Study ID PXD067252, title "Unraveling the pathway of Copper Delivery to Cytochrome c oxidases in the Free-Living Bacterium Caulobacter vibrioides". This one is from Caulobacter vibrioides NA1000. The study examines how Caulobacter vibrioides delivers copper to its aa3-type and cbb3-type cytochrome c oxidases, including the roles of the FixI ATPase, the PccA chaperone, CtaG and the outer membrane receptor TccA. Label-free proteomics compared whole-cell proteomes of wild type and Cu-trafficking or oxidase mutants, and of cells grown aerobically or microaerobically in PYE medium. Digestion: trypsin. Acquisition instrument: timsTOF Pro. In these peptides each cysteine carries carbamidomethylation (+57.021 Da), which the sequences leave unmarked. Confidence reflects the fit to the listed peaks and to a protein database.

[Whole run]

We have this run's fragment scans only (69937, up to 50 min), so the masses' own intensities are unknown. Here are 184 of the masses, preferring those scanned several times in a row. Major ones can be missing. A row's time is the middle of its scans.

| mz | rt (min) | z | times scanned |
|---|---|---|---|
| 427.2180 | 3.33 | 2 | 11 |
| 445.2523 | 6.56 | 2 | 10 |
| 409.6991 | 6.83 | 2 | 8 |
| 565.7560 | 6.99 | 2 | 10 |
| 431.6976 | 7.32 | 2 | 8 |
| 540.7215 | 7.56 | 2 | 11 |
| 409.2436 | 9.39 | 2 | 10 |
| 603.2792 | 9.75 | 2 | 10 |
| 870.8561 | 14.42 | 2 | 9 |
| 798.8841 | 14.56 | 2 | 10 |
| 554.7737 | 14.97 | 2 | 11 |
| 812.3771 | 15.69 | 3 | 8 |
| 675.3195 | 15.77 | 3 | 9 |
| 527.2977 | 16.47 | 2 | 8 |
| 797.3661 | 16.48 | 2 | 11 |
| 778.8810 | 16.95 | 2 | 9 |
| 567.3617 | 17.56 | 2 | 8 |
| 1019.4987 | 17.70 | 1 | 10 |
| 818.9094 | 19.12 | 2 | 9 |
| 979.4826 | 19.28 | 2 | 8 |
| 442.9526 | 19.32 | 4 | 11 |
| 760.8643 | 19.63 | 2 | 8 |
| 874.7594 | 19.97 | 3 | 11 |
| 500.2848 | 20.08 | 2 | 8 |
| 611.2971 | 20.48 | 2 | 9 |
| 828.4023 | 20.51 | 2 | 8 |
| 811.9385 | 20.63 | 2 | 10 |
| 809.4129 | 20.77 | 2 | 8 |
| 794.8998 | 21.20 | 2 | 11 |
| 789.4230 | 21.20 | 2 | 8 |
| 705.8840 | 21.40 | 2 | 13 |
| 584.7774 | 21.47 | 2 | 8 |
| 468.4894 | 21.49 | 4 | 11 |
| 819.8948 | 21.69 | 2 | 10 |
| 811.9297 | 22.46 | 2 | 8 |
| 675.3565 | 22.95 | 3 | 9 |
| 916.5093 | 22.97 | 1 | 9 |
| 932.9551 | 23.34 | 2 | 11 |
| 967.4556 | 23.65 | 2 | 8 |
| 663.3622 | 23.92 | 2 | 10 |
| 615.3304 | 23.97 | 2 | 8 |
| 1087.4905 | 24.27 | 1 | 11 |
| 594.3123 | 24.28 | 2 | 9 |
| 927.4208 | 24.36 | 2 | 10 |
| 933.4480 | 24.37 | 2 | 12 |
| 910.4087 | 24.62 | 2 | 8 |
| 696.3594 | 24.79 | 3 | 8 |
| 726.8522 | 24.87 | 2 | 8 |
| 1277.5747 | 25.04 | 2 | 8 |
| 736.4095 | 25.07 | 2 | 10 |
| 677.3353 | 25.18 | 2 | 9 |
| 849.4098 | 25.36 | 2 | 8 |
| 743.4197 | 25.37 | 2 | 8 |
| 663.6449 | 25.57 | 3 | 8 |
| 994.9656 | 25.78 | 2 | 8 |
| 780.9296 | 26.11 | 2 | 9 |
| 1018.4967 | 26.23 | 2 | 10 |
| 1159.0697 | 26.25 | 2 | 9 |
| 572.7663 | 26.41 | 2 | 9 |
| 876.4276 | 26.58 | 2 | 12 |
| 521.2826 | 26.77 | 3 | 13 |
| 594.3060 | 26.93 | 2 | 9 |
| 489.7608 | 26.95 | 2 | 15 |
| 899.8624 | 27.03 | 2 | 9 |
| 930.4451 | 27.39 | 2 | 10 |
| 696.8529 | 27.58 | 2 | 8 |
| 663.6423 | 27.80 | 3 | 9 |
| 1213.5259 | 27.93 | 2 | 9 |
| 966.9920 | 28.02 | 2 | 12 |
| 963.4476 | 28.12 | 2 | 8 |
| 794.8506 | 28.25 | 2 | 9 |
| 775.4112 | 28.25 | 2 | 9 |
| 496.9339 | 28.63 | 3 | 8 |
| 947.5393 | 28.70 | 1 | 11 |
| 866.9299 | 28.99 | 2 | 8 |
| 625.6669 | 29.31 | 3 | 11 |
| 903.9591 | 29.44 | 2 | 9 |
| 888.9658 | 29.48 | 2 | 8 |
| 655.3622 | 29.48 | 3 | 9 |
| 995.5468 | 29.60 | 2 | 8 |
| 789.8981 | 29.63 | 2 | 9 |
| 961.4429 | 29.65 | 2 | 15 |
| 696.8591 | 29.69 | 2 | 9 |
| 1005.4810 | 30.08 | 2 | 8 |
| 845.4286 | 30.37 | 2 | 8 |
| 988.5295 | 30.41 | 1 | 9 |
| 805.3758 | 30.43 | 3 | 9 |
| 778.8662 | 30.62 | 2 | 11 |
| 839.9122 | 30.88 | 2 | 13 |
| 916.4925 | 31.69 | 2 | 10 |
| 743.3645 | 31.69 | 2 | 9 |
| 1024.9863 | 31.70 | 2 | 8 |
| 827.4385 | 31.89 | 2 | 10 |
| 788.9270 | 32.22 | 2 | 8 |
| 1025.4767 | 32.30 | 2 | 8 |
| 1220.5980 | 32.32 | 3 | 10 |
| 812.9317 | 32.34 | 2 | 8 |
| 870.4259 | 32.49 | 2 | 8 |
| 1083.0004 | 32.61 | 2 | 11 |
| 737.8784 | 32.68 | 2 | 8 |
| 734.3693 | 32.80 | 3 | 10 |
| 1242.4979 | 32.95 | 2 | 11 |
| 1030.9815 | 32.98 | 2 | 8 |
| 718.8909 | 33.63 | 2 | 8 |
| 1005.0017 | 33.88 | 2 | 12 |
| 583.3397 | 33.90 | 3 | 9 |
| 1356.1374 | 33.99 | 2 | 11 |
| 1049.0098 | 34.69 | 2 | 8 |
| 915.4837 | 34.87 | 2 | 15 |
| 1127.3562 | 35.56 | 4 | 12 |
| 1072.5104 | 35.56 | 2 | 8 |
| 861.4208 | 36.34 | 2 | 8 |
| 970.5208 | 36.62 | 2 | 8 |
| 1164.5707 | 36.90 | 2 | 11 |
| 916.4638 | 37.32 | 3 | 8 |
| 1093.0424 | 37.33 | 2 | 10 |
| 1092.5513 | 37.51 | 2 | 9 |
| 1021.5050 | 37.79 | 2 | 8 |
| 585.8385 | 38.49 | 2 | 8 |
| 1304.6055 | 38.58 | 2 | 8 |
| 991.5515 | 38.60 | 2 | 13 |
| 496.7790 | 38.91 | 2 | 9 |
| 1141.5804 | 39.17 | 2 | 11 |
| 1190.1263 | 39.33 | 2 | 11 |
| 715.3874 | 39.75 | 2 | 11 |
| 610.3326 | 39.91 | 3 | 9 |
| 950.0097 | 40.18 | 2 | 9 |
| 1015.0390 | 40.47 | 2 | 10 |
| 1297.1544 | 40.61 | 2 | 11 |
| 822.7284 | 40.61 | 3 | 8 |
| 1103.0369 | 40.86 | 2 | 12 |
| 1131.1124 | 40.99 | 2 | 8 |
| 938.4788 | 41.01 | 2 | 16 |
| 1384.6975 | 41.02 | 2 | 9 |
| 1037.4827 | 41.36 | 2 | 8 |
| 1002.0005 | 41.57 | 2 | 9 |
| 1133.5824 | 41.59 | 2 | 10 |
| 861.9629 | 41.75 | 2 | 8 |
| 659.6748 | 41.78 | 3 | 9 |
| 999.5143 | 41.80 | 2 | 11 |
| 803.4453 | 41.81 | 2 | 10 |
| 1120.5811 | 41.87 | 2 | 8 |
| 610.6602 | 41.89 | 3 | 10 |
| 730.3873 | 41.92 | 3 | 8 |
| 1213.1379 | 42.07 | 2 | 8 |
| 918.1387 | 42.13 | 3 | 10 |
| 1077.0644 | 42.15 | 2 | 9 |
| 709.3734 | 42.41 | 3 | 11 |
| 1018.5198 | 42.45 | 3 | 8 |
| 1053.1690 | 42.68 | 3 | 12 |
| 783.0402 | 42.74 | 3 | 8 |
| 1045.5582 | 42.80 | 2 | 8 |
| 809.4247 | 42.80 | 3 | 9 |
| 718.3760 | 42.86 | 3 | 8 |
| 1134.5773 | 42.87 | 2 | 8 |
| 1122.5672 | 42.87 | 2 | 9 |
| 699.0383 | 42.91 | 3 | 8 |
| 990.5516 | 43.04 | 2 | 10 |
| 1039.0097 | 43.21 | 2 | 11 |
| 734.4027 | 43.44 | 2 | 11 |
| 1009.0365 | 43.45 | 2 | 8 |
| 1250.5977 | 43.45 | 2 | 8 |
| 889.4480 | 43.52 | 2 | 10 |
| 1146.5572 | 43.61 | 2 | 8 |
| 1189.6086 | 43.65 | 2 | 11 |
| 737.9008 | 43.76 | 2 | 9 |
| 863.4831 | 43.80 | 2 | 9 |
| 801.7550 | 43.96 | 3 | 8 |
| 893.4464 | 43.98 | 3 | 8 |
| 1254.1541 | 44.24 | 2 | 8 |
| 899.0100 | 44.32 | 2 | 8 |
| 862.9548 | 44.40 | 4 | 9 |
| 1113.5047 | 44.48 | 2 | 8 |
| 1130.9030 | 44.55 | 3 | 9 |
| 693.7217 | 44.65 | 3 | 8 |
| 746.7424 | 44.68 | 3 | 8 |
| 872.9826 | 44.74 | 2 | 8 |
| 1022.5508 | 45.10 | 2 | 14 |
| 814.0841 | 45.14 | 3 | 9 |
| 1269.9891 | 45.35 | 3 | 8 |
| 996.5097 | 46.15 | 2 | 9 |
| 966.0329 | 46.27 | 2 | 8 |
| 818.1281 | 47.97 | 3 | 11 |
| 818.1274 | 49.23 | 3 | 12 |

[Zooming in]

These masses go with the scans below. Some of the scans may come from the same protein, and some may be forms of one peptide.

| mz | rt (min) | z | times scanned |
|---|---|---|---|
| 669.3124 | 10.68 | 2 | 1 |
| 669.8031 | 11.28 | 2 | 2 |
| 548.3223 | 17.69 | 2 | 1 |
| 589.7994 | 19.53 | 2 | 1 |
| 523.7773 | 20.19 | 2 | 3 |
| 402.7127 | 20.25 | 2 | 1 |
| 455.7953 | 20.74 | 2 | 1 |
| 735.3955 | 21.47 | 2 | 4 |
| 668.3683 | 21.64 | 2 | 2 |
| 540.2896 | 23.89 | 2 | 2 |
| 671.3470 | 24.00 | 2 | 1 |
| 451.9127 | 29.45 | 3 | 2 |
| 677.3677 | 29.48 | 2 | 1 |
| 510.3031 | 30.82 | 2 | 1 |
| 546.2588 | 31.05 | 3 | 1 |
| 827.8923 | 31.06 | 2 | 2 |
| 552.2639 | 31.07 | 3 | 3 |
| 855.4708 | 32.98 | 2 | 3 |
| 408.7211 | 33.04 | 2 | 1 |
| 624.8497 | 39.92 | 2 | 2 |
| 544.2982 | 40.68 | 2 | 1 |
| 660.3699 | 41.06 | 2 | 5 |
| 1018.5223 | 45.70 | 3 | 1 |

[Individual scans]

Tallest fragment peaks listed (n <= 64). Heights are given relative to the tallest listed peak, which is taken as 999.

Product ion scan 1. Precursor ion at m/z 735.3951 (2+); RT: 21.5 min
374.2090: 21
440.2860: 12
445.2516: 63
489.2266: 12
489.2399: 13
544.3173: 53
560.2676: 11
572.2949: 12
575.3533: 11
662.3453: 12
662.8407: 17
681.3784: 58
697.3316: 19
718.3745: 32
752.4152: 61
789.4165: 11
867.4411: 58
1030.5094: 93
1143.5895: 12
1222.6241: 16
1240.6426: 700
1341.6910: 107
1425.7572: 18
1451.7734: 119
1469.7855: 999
Putative IDs: {"KTPLYDAHVAAGAR": "99%"}
From: aminomethyltransferase (gcvT, A0A0H3CD57)
What each peak is: 1469.79 (precursor), 1240.64 (y12), 1341.69 (y13), 1030.51 (y10), 445.25 (y5), 752.42 (y8), 681.38 (y7), 867.44 (y9), 544.32 (y6), 718.37 (b6), 374.21 (int. PLY), 697.33 (int. PLYDAH), 662.84 (y13-NH3 2+), 1222.62 (y12-H2O), 440.29 (b4), 572.29 (y11 2+), 1143.59 (y11), 662.35 (y13-H2O 2+), 789.42 (b7), 560.27 (int. PLYDA)

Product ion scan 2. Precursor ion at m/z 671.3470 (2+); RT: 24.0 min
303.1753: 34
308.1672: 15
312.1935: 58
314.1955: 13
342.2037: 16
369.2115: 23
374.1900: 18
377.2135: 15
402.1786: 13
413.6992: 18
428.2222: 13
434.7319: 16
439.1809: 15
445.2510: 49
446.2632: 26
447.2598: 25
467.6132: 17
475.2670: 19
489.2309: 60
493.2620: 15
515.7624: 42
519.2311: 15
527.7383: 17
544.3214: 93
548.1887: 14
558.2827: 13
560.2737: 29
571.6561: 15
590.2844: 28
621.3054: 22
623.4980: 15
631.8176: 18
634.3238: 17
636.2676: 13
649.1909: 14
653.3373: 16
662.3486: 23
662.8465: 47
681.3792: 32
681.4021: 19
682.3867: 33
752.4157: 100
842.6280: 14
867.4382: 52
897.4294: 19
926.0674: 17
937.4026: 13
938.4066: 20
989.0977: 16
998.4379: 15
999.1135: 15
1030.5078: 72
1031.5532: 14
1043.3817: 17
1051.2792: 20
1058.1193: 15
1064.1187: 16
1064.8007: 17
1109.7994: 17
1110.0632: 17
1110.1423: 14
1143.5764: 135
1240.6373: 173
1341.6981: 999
Relative to scan 1, the neutral mass is about 128.10 Da lighter. Recurring here: that scan's y5, y6, y7, y8, y9, y10, y11 and y12. Moved by the same mass: that scan's b4 to 312.19 (b3 here), b6 to 590.28 (b5 here).
Putative IDs: {"TPLYDAHVAAGAR": "99%"}
From: aminomethyltransferase (gcvT, A0A0H3CD57)
What each peak is: 1341.70 (precursor), 1240.64 (y12), 1143.58 (y11), 752.42 (y8), 544.32 (y6), 1030.51 (y10), 489.23 (int. PLYD), 312.19 (b3), 867.44 (y9), 445.25 (y5), 662.85 (precursor-NH3 2+), 515.76 (y10 2+), 303.18 (y3), 681.38 (y7), 560.27 (int. PLYDA), 590.28 (b5), 662.35 (precursor-H2O 2+), 897.43 (b8), 428.22 (y5-NH3)

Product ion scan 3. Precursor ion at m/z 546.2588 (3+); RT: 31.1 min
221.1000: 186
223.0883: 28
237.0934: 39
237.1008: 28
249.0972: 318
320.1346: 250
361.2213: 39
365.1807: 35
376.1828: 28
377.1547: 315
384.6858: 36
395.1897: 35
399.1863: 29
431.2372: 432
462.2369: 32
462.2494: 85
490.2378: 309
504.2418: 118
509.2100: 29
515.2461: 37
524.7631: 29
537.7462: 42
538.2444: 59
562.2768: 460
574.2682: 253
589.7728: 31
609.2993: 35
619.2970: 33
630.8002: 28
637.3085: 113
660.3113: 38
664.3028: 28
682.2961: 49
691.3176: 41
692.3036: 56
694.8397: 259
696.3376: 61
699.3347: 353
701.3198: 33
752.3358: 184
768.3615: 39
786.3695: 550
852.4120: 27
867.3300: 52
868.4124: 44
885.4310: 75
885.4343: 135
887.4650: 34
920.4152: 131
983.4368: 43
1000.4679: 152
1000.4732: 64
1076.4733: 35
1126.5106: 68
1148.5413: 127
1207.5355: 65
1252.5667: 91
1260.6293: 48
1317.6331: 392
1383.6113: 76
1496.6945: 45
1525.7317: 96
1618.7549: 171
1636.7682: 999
Putative IDs: {"(pyro)-EHAGLFDVSHMGQAR": "85%", "other": "15%"}
From: aminomethyltransferase (gcvT, A0A0H3CD57)
What each peak is: 1636.77 (precursor), 786.37 (y7), 562.28 (y5), 431.24 (y4), 1317.63 (y12), 699.33 (y6), 249.10 (b2), 377.15 (b4), 490.24 (b5), 694.84 (y13 2+), 574.27 (y10 2+), 320.13 (b3), 221.10 (a2), 752.34 (b7), 1000.47 (y9), 885.43 (y8), 920.42 (b9-H2O), 637.31 (b6), 1525.73 (y14), 538.24 (b10 2+), 868.41 (y8-NH3), 983.44 (y9-NH3), 768.36 (y7-H2O), 384.69 (y7-H2O 2+), 619.30 (b6-H2O)

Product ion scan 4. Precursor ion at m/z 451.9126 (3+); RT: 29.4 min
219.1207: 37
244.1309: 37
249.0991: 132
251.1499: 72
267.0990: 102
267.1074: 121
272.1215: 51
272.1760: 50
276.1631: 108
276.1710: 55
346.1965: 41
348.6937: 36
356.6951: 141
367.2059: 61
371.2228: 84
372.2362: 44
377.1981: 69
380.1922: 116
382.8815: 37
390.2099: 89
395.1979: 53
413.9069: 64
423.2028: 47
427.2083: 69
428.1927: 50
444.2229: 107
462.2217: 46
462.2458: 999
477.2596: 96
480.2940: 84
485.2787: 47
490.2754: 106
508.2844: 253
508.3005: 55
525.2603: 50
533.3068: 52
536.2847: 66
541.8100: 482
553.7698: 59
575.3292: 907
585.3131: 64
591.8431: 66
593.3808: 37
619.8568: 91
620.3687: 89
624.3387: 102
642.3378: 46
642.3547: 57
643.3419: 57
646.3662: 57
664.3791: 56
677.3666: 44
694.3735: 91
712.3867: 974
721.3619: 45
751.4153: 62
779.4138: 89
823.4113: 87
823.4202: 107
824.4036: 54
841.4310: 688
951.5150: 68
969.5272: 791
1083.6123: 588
Putative IDs: {"DGVLKEHLWTR": "99%"}
From: aminomethyltransferase (gcvT, A0A0H3CD57)
What each peak is: 462.25 (y3), 712.39 (y5), 575.33 (y4), 969.53 (y7), 841.43 (y6), 541.81 (y8 2+), 508.28 (int. LKEH), 356.70 (y5 2+), 249.10 (int. EH-H2O), 267.11 (int. EH), 380.19 (int. EHL), 276.16 (y2), 823.42 (y6-H2O), 624.34 (b6-H2O), 619.86 (y10 2+), 694.37 (y5-H2O), 390.21 (b7 2+), 779.41 (b7), 251.15 (int. HL), 951.52 (y7-H2O), 824.40 (y6-NH3), 272.12 (b3), 642.34 (b6), 677.37 (precursor 2+), 244.13 (a3)

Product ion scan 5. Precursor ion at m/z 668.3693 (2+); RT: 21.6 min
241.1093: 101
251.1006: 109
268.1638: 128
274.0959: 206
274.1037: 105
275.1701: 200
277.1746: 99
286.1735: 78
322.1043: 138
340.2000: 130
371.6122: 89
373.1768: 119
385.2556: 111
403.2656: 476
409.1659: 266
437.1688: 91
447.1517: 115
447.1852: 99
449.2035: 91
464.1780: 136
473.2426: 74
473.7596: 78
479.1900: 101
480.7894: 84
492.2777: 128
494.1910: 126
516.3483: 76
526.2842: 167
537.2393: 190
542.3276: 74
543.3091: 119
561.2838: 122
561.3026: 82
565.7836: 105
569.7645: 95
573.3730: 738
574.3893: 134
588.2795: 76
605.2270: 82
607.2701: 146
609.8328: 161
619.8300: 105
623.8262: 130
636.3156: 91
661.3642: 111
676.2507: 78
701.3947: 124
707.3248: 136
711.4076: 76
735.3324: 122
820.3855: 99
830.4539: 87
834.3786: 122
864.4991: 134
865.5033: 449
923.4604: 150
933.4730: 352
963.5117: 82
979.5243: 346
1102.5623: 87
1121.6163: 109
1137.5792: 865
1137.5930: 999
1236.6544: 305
Putative IDs: {"VVSADYQGLKAGK": "99%"}
From: aminomethyltransferase (gcvT, A0A0H3CD57)
What each peak is: 1137.59 (y11), 573.37 (y6), 403.27 (y4), 933.47 (b9), 979.52 (y9), 1236.65 (y12), 275.17 (y3), 609.83 (y12-H2O 2+), 464.18 (int. DYQG), 864.50 (y8), 268.16 (b3-H2O), 385.26 (y4-H2O), 274.10 (int. SAD), 820.39 (b8), 437.17 (int. SADY), 286.17 (b3), 516.35 (y5)

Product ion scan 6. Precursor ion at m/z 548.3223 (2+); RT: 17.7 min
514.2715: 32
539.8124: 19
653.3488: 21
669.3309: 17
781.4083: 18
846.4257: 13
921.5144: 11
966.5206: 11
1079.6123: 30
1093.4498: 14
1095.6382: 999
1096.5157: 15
Putative IDs: {"IAIQRPAGNR": "60%", "other": "40%"}
From: Type III pantothenate kinase (coaX, Q9A6Z1), if the peptide is right
What each peak is: 1095.64 (precursor), 514.27 (y5), 653.35 (y6-NH3), 539.81 (precursor-NH3 2+), 781.41 (y7-NH3), 921.51 (b9)

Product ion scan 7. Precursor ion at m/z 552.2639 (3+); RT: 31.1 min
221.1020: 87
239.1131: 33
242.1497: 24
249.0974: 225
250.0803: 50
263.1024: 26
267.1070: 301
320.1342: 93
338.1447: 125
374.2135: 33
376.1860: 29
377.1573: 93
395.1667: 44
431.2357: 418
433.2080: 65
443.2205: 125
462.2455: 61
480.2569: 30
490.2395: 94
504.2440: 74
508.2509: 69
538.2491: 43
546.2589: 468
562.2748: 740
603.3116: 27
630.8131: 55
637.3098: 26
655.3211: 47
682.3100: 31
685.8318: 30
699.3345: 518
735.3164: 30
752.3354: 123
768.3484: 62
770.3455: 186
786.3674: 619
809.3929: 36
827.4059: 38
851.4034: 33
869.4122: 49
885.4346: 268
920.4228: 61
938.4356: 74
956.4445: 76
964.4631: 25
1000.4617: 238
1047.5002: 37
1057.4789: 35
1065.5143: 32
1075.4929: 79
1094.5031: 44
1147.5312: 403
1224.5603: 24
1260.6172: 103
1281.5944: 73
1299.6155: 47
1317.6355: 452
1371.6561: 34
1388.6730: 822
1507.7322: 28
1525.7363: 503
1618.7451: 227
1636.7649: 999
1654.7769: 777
Against scan 3, this peptide measures about 18.02 Da heavier. Recurring here: scan 3's y4, y5, y6, y7, y8, y9, y12 and y14. Moved by the same mass: that scan's b2 to 267.11, b3 to 338.14, b4 to 395.17, b5 to 508.25, b6 to 655.32.
Putative IDs: {"EHAGLFDVSHMGQAR": "99%"}
From: aminomethyltransferase (gcvT, A0A0H3CD57)
What each peak is: 1388.67 (y13), 1654.78 (precursor), 562.27 (y5), 786.37 (y7), 699.33 (y6), 1525.74 (y14), 546.26 (precursor-H2O 3+), 1317.64 (y12), 431.24 (y4), 1147.53 (y10), 267.11 (b2), 885.43 (y8), 1000.46 (y9), 249.10 (b2-H2O), 770.35 (b7), 338.14 (b3), 443.22 (y8 2+), 752.34 (b7-H2O), 1260.62 (y11), 490.24 (b5-H2O), 377.16 (b4-H2O), 320.13 (b3-H2O), 1075.49 (b10-H2O), 956.44 (b9), 938.44 (b9-H2O), 508.25 (b5), 433.21 (int. GLFD), 768.35 (y7-H2O), 630.81 (y11 2+), 869.41 (b8), 655.32 (b6), 1299.62 (y12-H2O), 395.17 (b4), 538.25 (b10-H2O 2+), 1371.66 (y13-NH3), 239.11 (a2), 374.21 (y3), 851.40 (b8-H2O), 682.31 (y6-NH3), 480.26 (a5), 685.83 (y13-H2O 2+), 376.19 (int. LFD), 1507.73 (y14-H2O), 637.31 (b6-H2O), 263.10 (int. FD), 242.15 (int. AGL)

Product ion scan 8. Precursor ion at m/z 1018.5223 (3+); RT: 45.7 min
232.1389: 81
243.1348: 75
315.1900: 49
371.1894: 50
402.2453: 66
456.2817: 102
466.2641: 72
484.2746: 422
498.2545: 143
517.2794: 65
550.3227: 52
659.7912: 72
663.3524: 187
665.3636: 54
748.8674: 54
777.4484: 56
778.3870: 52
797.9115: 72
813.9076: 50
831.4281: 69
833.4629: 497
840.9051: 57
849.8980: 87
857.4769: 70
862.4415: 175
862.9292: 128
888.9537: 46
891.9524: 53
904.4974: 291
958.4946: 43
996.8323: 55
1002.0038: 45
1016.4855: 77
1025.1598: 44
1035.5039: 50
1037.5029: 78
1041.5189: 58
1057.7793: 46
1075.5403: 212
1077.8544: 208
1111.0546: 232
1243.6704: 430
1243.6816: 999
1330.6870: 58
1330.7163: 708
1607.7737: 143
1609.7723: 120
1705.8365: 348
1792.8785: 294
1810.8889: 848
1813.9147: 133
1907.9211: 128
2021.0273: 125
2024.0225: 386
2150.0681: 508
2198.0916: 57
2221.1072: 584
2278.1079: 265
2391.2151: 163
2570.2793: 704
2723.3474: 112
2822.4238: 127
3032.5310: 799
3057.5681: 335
Putative IDs: {"LEAGLPLYGHDLDETVSPIEAGLNFAVGR": "99%"}
From: aminomethyltransferase (gcvT, A0A0H3CD57)
What each peak is: 1243.68 (y12), 1810.89 (b17), 1330.72 (y13), 2570.28 (y24), 2221.11 (b21), 2150.07 (b20), 833.46 (y8), 484.27 (b5), 1705.84 (b16-H2O), 1792.88 (b17-H2O), 904.50 (y9), 2278.11 (b22), 1111.05 (b21 2+), 1075.54 (b20 2+), 663.35 (y6), 862.44 (b16 2+), 2391.22 (b23), 1907.92 (b18), 2822.42 (b27), 2021.03 (b19), 2723.35 (b26), 456.28 (a5), 232.14 (y2), 243.13 (b2), 466.26 (b5-H2O), 857.48 (b8), 402.25 (y4), 517.28 (y10 2+), 371.19 (b4), 1002.00 (y19 2+)

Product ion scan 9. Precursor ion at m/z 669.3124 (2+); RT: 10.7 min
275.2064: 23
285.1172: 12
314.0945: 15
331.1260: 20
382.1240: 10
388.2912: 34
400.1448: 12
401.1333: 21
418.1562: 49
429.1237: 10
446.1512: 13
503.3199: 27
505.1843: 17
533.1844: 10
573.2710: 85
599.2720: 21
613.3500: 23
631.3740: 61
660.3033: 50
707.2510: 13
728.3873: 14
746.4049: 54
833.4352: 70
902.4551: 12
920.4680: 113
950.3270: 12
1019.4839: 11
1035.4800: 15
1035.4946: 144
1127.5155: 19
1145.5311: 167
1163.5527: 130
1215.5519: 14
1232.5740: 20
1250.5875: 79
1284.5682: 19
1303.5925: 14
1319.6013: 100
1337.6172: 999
Putative IDs: {"SSQDSSDQDLKK": "99%"}
From: aminomethyltransferase (gcvT, A0A0H3CD57)
What each peak is: 1337.62 (precursor), 1145.53 (y10-H2O), 1035.49 (y9), 1163.55 (y10), 920.47 (y8), 573.27 (y10-H2O 2+), 1250.59 (y11), 833.44 (y7), 631.37 (y5), 746.40 (y6), 660.30 (precursor-H2O 2+), 418.16 (b4), 388.29 (y3), 503.32 (y4), 275.21 (y2), 401.13 (b4-NH3), 1232.57 (y11-H2O), 331.13 (int. SQD), 505.18 (b5), 728.39 (y6-H2O), 707.25 (b7), 446.15 (int. SDQD), 902.46 (y8-H2O), 950.33 (b9), 400.14 (b4-H2O), 285.12 (b3-H2O)

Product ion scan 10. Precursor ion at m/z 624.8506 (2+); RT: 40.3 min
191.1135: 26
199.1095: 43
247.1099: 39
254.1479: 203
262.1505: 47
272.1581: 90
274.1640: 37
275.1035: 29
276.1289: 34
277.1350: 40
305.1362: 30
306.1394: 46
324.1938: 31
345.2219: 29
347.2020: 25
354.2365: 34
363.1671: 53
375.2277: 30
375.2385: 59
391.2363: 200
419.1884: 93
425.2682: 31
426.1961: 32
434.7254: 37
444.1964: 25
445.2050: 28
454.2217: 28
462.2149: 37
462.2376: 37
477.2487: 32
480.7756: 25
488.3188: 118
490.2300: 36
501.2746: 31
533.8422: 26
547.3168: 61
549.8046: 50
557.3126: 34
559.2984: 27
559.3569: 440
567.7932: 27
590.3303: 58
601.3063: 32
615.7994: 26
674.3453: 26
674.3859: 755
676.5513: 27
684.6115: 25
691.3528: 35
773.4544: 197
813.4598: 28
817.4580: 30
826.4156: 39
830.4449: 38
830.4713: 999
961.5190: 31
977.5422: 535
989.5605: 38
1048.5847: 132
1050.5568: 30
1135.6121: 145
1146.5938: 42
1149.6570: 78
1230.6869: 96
Putative IDs: {"LSAFGVDAIISR": "99%"}
From: aminomethyltransferase (gcvT, A0A0H3CD57)
What each peak is: 830.47 (y8), 674.39 (y6), 977.54 (y9), 559.36 (y5), 254.15 (b3-H2O), 773.45 (y7), 1135.61 (y11), 1048.58 (y10), 488.32 (y4), 272.16 (b3), 375.24 (y3), 363.17 (int. SAFG), 262.15 (y2), 557.31 (b6-H2O), 813.46 (y8-NH3), 559.30 (y11-H2O 2+)

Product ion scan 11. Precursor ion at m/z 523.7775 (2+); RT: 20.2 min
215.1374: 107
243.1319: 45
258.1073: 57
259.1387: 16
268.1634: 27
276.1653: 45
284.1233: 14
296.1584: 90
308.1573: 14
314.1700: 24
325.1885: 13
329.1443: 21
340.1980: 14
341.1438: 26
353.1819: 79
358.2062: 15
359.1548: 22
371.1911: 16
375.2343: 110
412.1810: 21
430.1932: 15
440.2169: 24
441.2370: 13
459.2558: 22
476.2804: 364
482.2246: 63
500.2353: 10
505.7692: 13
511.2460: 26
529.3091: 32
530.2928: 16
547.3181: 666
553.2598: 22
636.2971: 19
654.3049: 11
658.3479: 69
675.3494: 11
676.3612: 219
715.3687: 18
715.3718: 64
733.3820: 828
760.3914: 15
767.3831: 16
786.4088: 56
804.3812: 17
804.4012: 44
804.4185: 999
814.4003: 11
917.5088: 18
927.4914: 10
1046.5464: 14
Putative IDs: {"ELAGEATVTR": "99%"}
From: aminomethyltransferase (gcvT, A0A0H3CD57)
What each peak is: 804.42 (y8), 733.38 (y7), 547.32 (y5), 476.28 (y4), 676.36 (y6), 375.23 (y3), 215.14 (a2), 296.16 (b3-H2O), 353.18 (b4-H2O), 658.35 (y6-H2O), 715.37 (y7-H2O), 482.22 (b5-H2O), 258.11 (int. AGE), 786.41 (y8-H2O), 243.13 (b2), 276.17 (y2), 529.31 (y5-H2O), 314.17 (b3), 553.26 (b6-H2O), 359.15 (int. GEAT), 459.26 (y9 2+), 329.14 (int. AGEA), 917.51 (y9), 530.29 (y5-NH3), 259.14 (y2-NH3), 371.19 (b4), 358.21 (y3-NH3), 1046.55 (precursor), 654.30 (b7-H2O), 500.24 (b5)

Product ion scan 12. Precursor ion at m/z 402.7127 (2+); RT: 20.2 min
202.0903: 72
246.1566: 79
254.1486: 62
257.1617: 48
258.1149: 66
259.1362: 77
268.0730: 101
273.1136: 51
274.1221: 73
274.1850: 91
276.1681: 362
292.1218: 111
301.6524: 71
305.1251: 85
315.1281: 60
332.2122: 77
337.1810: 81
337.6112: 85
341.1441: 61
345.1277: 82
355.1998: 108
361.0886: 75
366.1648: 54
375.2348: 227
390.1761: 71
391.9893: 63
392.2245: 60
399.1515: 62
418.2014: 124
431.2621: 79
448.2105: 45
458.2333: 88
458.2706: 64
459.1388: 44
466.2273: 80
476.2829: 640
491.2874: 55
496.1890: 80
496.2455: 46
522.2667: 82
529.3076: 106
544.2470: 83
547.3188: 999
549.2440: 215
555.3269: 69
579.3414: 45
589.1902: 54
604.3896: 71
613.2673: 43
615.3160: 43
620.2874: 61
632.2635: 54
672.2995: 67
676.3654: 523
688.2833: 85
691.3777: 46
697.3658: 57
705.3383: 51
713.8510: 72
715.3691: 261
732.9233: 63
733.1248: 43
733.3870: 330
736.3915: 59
Compared with scan 11, the neutral mass is about 242.13 Da lighter. Recurring here: scan 11's y2, y3, y4, y5, y6 and y7.
Putative IDs: {"AGEATVTR": "99%"}
From: aminomethyltransferase (gcvT, A0A0H3CD57)
What each peak is: 547.32 (y5), 476.28 (y4), 676.37 (y6), 276.17 (y2), 733.39 (y7), 715.37 (y7-H2O), 375.23 (y3), 529.31 (y5-H2O), 259.14 (y2-NH3), 458.27 (y4-H2O)

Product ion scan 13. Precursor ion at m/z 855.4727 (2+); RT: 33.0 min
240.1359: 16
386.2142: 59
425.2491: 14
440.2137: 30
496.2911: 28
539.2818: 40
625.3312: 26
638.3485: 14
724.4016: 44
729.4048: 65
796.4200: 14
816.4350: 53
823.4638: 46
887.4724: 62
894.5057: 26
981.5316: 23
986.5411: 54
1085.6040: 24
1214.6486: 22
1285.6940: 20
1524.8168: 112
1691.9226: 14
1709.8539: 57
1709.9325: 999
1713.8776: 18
Putative IDs: {"GKPAAAEVVASPFVPNR": "99%"}
From: aminomethyltransferase (gcvT, A0A0H3CD57)
What each peak is: 1709.93 (precursor), 1524.82 (y15), 729.40 (y6), 887.47 (y8), 386.21 (y3), 986.54 (y9), 816.44 (y7), 823.46 (b9), 724.40 (b8), 539.28 (int. PAAAEV), 440.21 (int. PAAAE), 496.29 (b6), 625.33 (b7), 894.51 (b10), 1085.60 (y10), 981.53 (b11), 1214.65 (y11), 1285.69 (y12), 240.14 (int. PAA), 425.25 (b5)

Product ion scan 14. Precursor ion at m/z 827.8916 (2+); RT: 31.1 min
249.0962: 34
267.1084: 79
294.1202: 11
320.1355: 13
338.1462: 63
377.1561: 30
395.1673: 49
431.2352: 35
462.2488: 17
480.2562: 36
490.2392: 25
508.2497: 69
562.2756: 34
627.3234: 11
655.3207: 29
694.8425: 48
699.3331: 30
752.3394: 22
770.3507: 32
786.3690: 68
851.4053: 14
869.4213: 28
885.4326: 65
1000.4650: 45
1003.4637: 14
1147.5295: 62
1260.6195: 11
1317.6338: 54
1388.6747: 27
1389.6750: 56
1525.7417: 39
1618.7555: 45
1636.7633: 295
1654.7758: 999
The same neutral mass as scan 7, at another charge and at about the same time. The peaks in common include that scan's y7, y8, y9, y10, y11, y12, y13 and y14.
Putative IDs: {"EHAGLFDVSHMGQAR": "99%"}
From: aminomethyltransferase (gcvT, A0A0H3CD57)
What each peak is: 1654.78 (precursor), 267.11 (b2), 508.25 (b5), 786.37 (y7), 885.43 (y8), 338.15 (b3), 1147.53 (y10), 1317.63 (y12), 395.17 (b4), 694.84 (y13 2+), 1000.47 (y9), 1525.74 (y14), 480.26 (a5), 431.24 (y4), 249.10 (b2-H2O), 562.28 (y5), 770.35 (b7), 699.33 (y6), 377.16 (b4-H2O), 655.32 (b6), 869.42 (b8), 1388.67 (y13), 490.24 (b5-H2O), 752.34 (b7-H2O), 851.41 (b8-H2O), 320.14 (b3-H2O), 1260.62 (y11), 627.32 (a6)

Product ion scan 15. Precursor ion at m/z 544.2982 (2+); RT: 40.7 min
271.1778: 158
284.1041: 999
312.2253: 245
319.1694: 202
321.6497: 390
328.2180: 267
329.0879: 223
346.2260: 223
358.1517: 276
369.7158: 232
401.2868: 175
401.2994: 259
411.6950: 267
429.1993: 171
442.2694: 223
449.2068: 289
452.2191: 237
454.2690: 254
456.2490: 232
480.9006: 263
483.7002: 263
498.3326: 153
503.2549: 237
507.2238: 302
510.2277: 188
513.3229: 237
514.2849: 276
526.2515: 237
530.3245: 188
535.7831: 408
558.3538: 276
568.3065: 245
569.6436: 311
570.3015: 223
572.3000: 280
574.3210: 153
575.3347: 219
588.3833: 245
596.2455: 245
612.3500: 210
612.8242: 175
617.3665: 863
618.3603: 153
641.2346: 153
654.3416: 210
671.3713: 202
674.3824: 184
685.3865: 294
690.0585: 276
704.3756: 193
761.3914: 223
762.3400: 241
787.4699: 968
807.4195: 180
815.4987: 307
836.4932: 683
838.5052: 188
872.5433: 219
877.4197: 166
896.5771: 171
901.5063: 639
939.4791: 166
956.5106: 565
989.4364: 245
Putative IDs: {"WNGLSELLR": "99%"}
From: Transporter, major facilitator superfamily (CCNA_01548, A0A0H3C8D4)
What each peak is: 284.10 (b2-NH3), 787.47 (y7), 617.37 (y5), 901.51 (y8), 535.78 (precursor-NH3 2+), 358.15 (b3), 530.32 (y4), 401.29 (y3), 271.18 (y2-NH3)

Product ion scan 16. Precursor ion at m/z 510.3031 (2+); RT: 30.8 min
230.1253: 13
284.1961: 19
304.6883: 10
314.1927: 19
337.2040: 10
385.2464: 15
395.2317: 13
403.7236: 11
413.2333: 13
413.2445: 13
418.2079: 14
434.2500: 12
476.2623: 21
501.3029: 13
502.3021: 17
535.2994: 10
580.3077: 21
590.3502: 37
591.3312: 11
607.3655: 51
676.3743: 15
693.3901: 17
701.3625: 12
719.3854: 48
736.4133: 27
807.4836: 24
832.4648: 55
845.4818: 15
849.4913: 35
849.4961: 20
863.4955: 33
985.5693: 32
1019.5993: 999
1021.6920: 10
Putative IDs: {"GLLEIYRR": "99%"}
From: Type III pantothenate kinase (coaX, Q9A6Z1)
What each peak is: 1019.60 (precursor), 832.46 (y6-NH3), 607.37 (y4), 719.39 (y5-NH3), 590.35 (y4-NH3), 736.41 (y5), 849.50 (y6), 314.19 (y2-NH3), 284.20 (b3), 845.48 (b7), 385.25 (a4), 501.30 (precursor-H2O 2+), 413.24 (b4), 395.23 (b4-H2O)

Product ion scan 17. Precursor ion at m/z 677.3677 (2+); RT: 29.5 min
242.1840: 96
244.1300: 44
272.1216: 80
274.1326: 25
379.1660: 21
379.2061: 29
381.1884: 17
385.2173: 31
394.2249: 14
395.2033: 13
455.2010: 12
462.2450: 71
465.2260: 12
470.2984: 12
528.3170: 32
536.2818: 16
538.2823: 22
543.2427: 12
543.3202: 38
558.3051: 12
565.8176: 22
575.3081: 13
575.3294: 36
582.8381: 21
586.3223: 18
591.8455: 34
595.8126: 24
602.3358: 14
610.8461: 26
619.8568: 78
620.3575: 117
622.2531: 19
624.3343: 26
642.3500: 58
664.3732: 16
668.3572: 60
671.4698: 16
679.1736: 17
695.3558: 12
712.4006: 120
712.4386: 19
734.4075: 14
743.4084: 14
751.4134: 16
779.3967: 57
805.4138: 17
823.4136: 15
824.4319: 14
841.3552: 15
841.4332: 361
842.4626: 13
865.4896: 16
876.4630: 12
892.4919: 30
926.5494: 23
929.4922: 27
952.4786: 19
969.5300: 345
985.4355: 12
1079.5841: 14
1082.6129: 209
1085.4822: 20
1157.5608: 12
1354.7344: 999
The same neutral mass as scan 4, at another charge and at about the same time. Recurring here: scan 4's b6, b7, y3, y4, y5, y6, y7 and y10 2+.
Putative IDs: {"DGVLKEHLWTR": "99%"}
From: aminomethyltransferase (gcvT, A0A0H3CD57)
What each peak is: 841.43 (y6), 969.53 (y7), 1082.61 (y8), 712.40 (y5), 620.36 (y10 2+ M+1), 272.12 (b3), 619.86 (y10 2+), 462.25 (y3), 668.36 (precursor-H2O 2+), 642.35 (b6), 779.40 (b7), 244.13 (a3), 575.33 (y4), 892.49 (b8), 610.85 (y10-H2O 2+), 624.33 (b6-H2O), 538.28 (int. HLWT), 582.84 (y9-NH3 2+), 751.41 (a7), 823.41 (y6-H2O), 395.20 (int. KEH), 470.30 (int. VLKE), 558.31 (y4-NH3), 695.36 (y5-NH3)

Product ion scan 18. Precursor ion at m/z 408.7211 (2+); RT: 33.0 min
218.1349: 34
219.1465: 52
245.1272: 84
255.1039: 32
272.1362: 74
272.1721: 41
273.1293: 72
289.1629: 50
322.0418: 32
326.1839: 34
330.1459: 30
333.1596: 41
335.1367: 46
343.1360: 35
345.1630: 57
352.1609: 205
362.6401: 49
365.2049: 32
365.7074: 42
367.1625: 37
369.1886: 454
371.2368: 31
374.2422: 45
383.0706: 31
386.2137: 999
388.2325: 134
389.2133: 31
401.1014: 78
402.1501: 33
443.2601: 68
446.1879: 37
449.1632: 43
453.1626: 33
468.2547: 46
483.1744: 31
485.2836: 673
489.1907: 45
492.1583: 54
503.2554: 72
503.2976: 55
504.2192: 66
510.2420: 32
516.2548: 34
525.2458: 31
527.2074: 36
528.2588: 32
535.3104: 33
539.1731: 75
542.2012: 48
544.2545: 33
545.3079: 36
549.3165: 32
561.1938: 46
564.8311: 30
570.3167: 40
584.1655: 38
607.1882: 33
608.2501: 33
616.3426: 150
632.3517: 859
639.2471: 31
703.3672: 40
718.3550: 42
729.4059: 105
Putative IDs: {"SPFVPNR": "99%"}
From: aminomethyltransferase (gcvT, A0A0H3CD57)
What each peak is: 386.21 (y3), 632.35 (y5), 485.28 (y4), 369.19 (y3-NH3), 729.41 (y6), 245.13 (int. PF), 272.14 (y2-NH3), 289.16 (y2), 468.25 (y4-NH3), 365.20 (y6 2+)

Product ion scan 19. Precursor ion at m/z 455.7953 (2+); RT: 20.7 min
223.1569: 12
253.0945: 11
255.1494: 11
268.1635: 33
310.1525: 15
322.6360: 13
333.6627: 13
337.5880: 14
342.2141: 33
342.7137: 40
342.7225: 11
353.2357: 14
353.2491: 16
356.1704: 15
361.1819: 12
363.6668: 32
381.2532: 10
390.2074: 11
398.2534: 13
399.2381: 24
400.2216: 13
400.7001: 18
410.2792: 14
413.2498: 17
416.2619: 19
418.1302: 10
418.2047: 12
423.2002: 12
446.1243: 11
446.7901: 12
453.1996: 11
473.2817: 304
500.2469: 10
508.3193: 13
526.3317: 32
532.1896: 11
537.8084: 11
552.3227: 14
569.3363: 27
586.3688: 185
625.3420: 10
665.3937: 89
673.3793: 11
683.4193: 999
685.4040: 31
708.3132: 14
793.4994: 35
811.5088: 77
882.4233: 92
Putative IDs: {"VKPIGLGAR": "99%"}
From: aminomethyltransferase (gcvT, A0A0H3CD57)
What each peak is: 683.42 (y7), 473.28 (y5), 586.37 (y6), 811.51 (y8), 342.21 (y7 2+), 268.16 (int. PIG), 569.34 (y6-NH3), 399.24 (y4-NH3), 416.26 (y4), 398.25 (y4-H2O), 446.79 (precursor-H2O 2+)

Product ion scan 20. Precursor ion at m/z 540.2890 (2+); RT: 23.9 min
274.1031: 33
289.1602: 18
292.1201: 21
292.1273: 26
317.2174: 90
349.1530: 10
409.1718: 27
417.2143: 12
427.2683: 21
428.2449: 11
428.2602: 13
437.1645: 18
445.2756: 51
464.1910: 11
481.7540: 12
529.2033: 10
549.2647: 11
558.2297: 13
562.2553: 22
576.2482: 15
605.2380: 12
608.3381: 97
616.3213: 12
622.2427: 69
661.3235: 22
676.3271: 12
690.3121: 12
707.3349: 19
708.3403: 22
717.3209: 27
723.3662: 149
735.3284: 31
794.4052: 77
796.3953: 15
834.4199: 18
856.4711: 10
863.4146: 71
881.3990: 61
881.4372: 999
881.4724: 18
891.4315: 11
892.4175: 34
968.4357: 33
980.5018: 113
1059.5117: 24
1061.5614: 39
Relative to scan 5, this peptide measures about 256.16 Da lighter. Moved by the same mass: scan 5's y6 to 317.22 (y3 here), y8 to 608.34 (y5 here), y9 to 723.37 (y6 here), y11 to 881.44 (y8 here), y12 to 980.50 (y9 here).
Putative IDs: {"VVSADYQGLK": "99%"}
From: aminomethyltransferase (gcvT, A0A0H3CD57)
What each peak is: 881.44 (y8), 723.37 (y6), 980.50 (y9), 608.34 (y5), 317.22 (y3), 794.41 (y7), 445.28 (y4), 274.10 (int. SAD), 292.13 (int. YQ), 427.27 (y4-H2O), 437.16 (int. SADY), 481.75 (y9-H2O 2+), 428.24 (y4-NH3)

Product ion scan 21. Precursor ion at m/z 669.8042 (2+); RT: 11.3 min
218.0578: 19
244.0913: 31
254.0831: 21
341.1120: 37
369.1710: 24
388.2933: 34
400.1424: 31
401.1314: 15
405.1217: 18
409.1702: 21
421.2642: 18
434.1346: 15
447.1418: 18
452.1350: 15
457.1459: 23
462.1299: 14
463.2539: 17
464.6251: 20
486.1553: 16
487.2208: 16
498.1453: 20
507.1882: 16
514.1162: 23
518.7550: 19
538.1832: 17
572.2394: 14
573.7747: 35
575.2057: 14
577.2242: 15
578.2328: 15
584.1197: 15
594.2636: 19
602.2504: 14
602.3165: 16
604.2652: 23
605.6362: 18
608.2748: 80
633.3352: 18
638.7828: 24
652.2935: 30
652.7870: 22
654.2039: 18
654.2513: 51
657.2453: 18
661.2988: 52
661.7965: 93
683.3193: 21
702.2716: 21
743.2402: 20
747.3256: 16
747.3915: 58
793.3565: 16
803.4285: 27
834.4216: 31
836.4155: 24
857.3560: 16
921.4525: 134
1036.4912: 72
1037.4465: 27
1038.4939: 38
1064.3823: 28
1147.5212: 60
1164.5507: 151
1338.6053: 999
Relative to scan 9, the neutral mass is about 0.98 Da heavier. The peaks in common include scan 9's y3. Moved by the same mass: that scan's y6 to 747.39, y7 to 834.42, y8 to 921.45, y9 to 1036.49, y10 to 1164.55.
Putative IDs: {"SSQDSSDQ(deam)DLKK": "85%", "other": "15%"}
From: aminomethyltransferase (gcvT, A0A0H3CD57)
What each peak is: 1338.61 (precursor), 1164.55 (y10), 921.45 (y8), 1036.49 (y9), 1147.52 (y10-NH3), 747.39 (y6), 661.30 (precursor-NH3 2+), 573.77 (y10-H2O 2+), 388.29 (y3), 834.42 (y7), 400.14 (b4-H2O), 1064.38 (b10), 401.13 (b4-NH3), 575.21 (b6-NH3)

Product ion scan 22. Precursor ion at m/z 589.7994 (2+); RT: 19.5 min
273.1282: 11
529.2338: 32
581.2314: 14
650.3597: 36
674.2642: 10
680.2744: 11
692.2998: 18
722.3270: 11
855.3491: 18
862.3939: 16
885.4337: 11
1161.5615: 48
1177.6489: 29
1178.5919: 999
Putative IDs: {"REAGDYLGAAR": "90%"}
From: aminomethyltransferase (gcvT, A0A0H3CD57)
What each peak is: 1178.59 (precursor), 650.36 (y6), 529.23 (b5), 692.30 (b6), 862.39 (b8)

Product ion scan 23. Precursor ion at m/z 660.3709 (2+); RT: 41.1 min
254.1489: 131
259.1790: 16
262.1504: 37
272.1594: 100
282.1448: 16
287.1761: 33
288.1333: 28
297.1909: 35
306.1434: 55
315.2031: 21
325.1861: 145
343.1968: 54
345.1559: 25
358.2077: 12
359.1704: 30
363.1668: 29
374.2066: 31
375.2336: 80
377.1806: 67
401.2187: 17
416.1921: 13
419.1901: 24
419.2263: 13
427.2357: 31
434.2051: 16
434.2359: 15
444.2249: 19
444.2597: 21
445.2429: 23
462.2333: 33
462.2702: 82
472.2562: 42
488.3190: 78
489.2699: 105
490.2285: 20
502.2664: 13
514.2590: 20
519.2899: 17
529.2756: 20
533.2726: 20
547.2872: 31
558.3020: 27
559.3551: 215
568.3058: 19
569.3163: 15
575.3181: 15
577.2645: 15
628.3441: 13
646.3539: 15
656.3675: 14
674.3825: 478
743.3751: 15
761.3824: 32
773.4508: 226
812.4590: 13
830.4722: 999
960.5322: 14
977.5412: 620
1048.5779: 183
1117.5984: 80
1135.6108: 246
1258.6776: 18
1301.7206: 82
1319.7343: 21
Relative to scan 10, the neutral mass is about 71.04 Da heavier. Recurring here: scan 10's y4, y5, y6, y7, y8, y9, y10 and y11. Shifted by that mass: scan 10's b3 to 343.20 (b4 here).
Putative IDs: {"ALSAFGVDAIISR": "99%"}
From: aminomethyltransferase (gcvT, A0A0H3CD57)
What each peak is: 830.47 (y8), 977.54 (y9), 674.38 (y6), 1135.61 (y11), 773.45 (y7), 559.36 (y5), 1048.58 (y10), 325.19 (b4-H2O), 254.15 (b3-H2O), 489.27 (y9 2+), 272.16 (b3), 1117.60 (y11-H2O), 375.23 (y3), 488.32 (y4), 306.14 (int. SAF), 343.20 (b4), 472.26 (b5-H2O), 262.15 (y2), 761.38 (b8), 547.29 (b6), 363.17 (int. SAFG), 288.13 (int. SAF-H2O), 419.19 (int. FGVD), 315.20 (a4), 1319.73 (precursor), 529.28 (b6-H2O), 568.31 (y11 2+), 519.29 (a6), 646.35 (b7), 743.38 (b8-H2O), 656.37 (y6-H2O), 812.46 (y8-H2O), 628.34 (b7-H2O), 419.23 (int. LSAF), 358.21 (y3-NH3)

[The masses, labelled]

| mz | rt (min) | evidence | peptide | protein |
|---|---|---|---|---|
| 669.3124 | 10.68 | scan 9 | SSQDSSDQDLKK | gcvT |
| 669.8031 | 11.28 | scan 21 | SSQDSSDQ(deam)DLKK | gcvT |
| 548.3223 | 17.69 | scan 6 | IAIQRPAGNR (uncertain) | coaX, if the peptide is right |
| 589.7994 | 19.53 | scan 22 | REAGDYLGAAR | gcvT |
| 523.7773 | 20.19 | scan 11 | ELAGEATVTR | gcvT |
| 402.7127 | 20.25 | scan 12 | AGEATVTR | gcvT |
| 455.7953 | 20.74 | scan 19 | VKPIGLGAR | gcvT |
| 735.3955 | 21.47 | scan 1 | KTPLYDAHVAAGAR | gcvT |
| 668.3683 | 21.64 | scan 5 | VVSADYQGLKAGK | gcvT |
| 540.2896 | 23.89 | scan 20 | VVSADYQGLK | gcvT |
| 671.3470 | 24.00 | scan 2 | TPLYDAHVAAGAR | gcvT |
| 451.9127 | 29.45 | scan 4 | DGVLKEHLWTR | gcvT |
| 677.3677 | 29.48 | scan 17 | DGVLKEHLWTR | gcvT |
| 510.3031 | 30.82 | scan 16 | GLLEIYRR | coaX |
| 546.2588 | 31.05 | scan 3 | (pyro)-EHAGLFDVSHMGQAR | gcvT |
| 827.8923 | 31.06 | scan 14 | EHAGLFDVSHMGQAR | gcvT |
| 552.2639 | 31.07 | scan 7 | EHAGLFDVSHMGQAR | gcvT |
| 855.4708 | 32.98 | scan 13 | GKPAAAEVVASPFVPNR | gcvT |
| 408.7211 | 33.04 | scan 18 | SPFVPNR | gcvT |
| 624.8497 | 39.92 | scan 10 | LSAFGVDAIISR | gcvT |
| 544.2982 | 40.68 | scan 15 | WNGLSELLR | Transporter, major facilitator superfamily (A0A0H3C8D4) |
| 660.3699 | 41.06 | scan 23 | ALSAFGVDAIISR | gcvT |
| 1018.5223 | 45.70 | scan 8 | LEAGLPLYGHDLDETVSPIEAGLNFAVGR | gcvT |

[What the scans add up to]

- Scans 1, 2, 3, 4, 5, 7, 8, 9, 10, 11, 12, 13, 14, 17, 18, 19, 20, 21, 22 and 23: 16 peptides of aminomethyltransferase (gcvT, A0A0H3CD57). These scans cover residues 2-26, 41-66, 79-91, 137-146, 181-193, 224-232, 237-265, 268-278 and 354-370 of its 375 residues.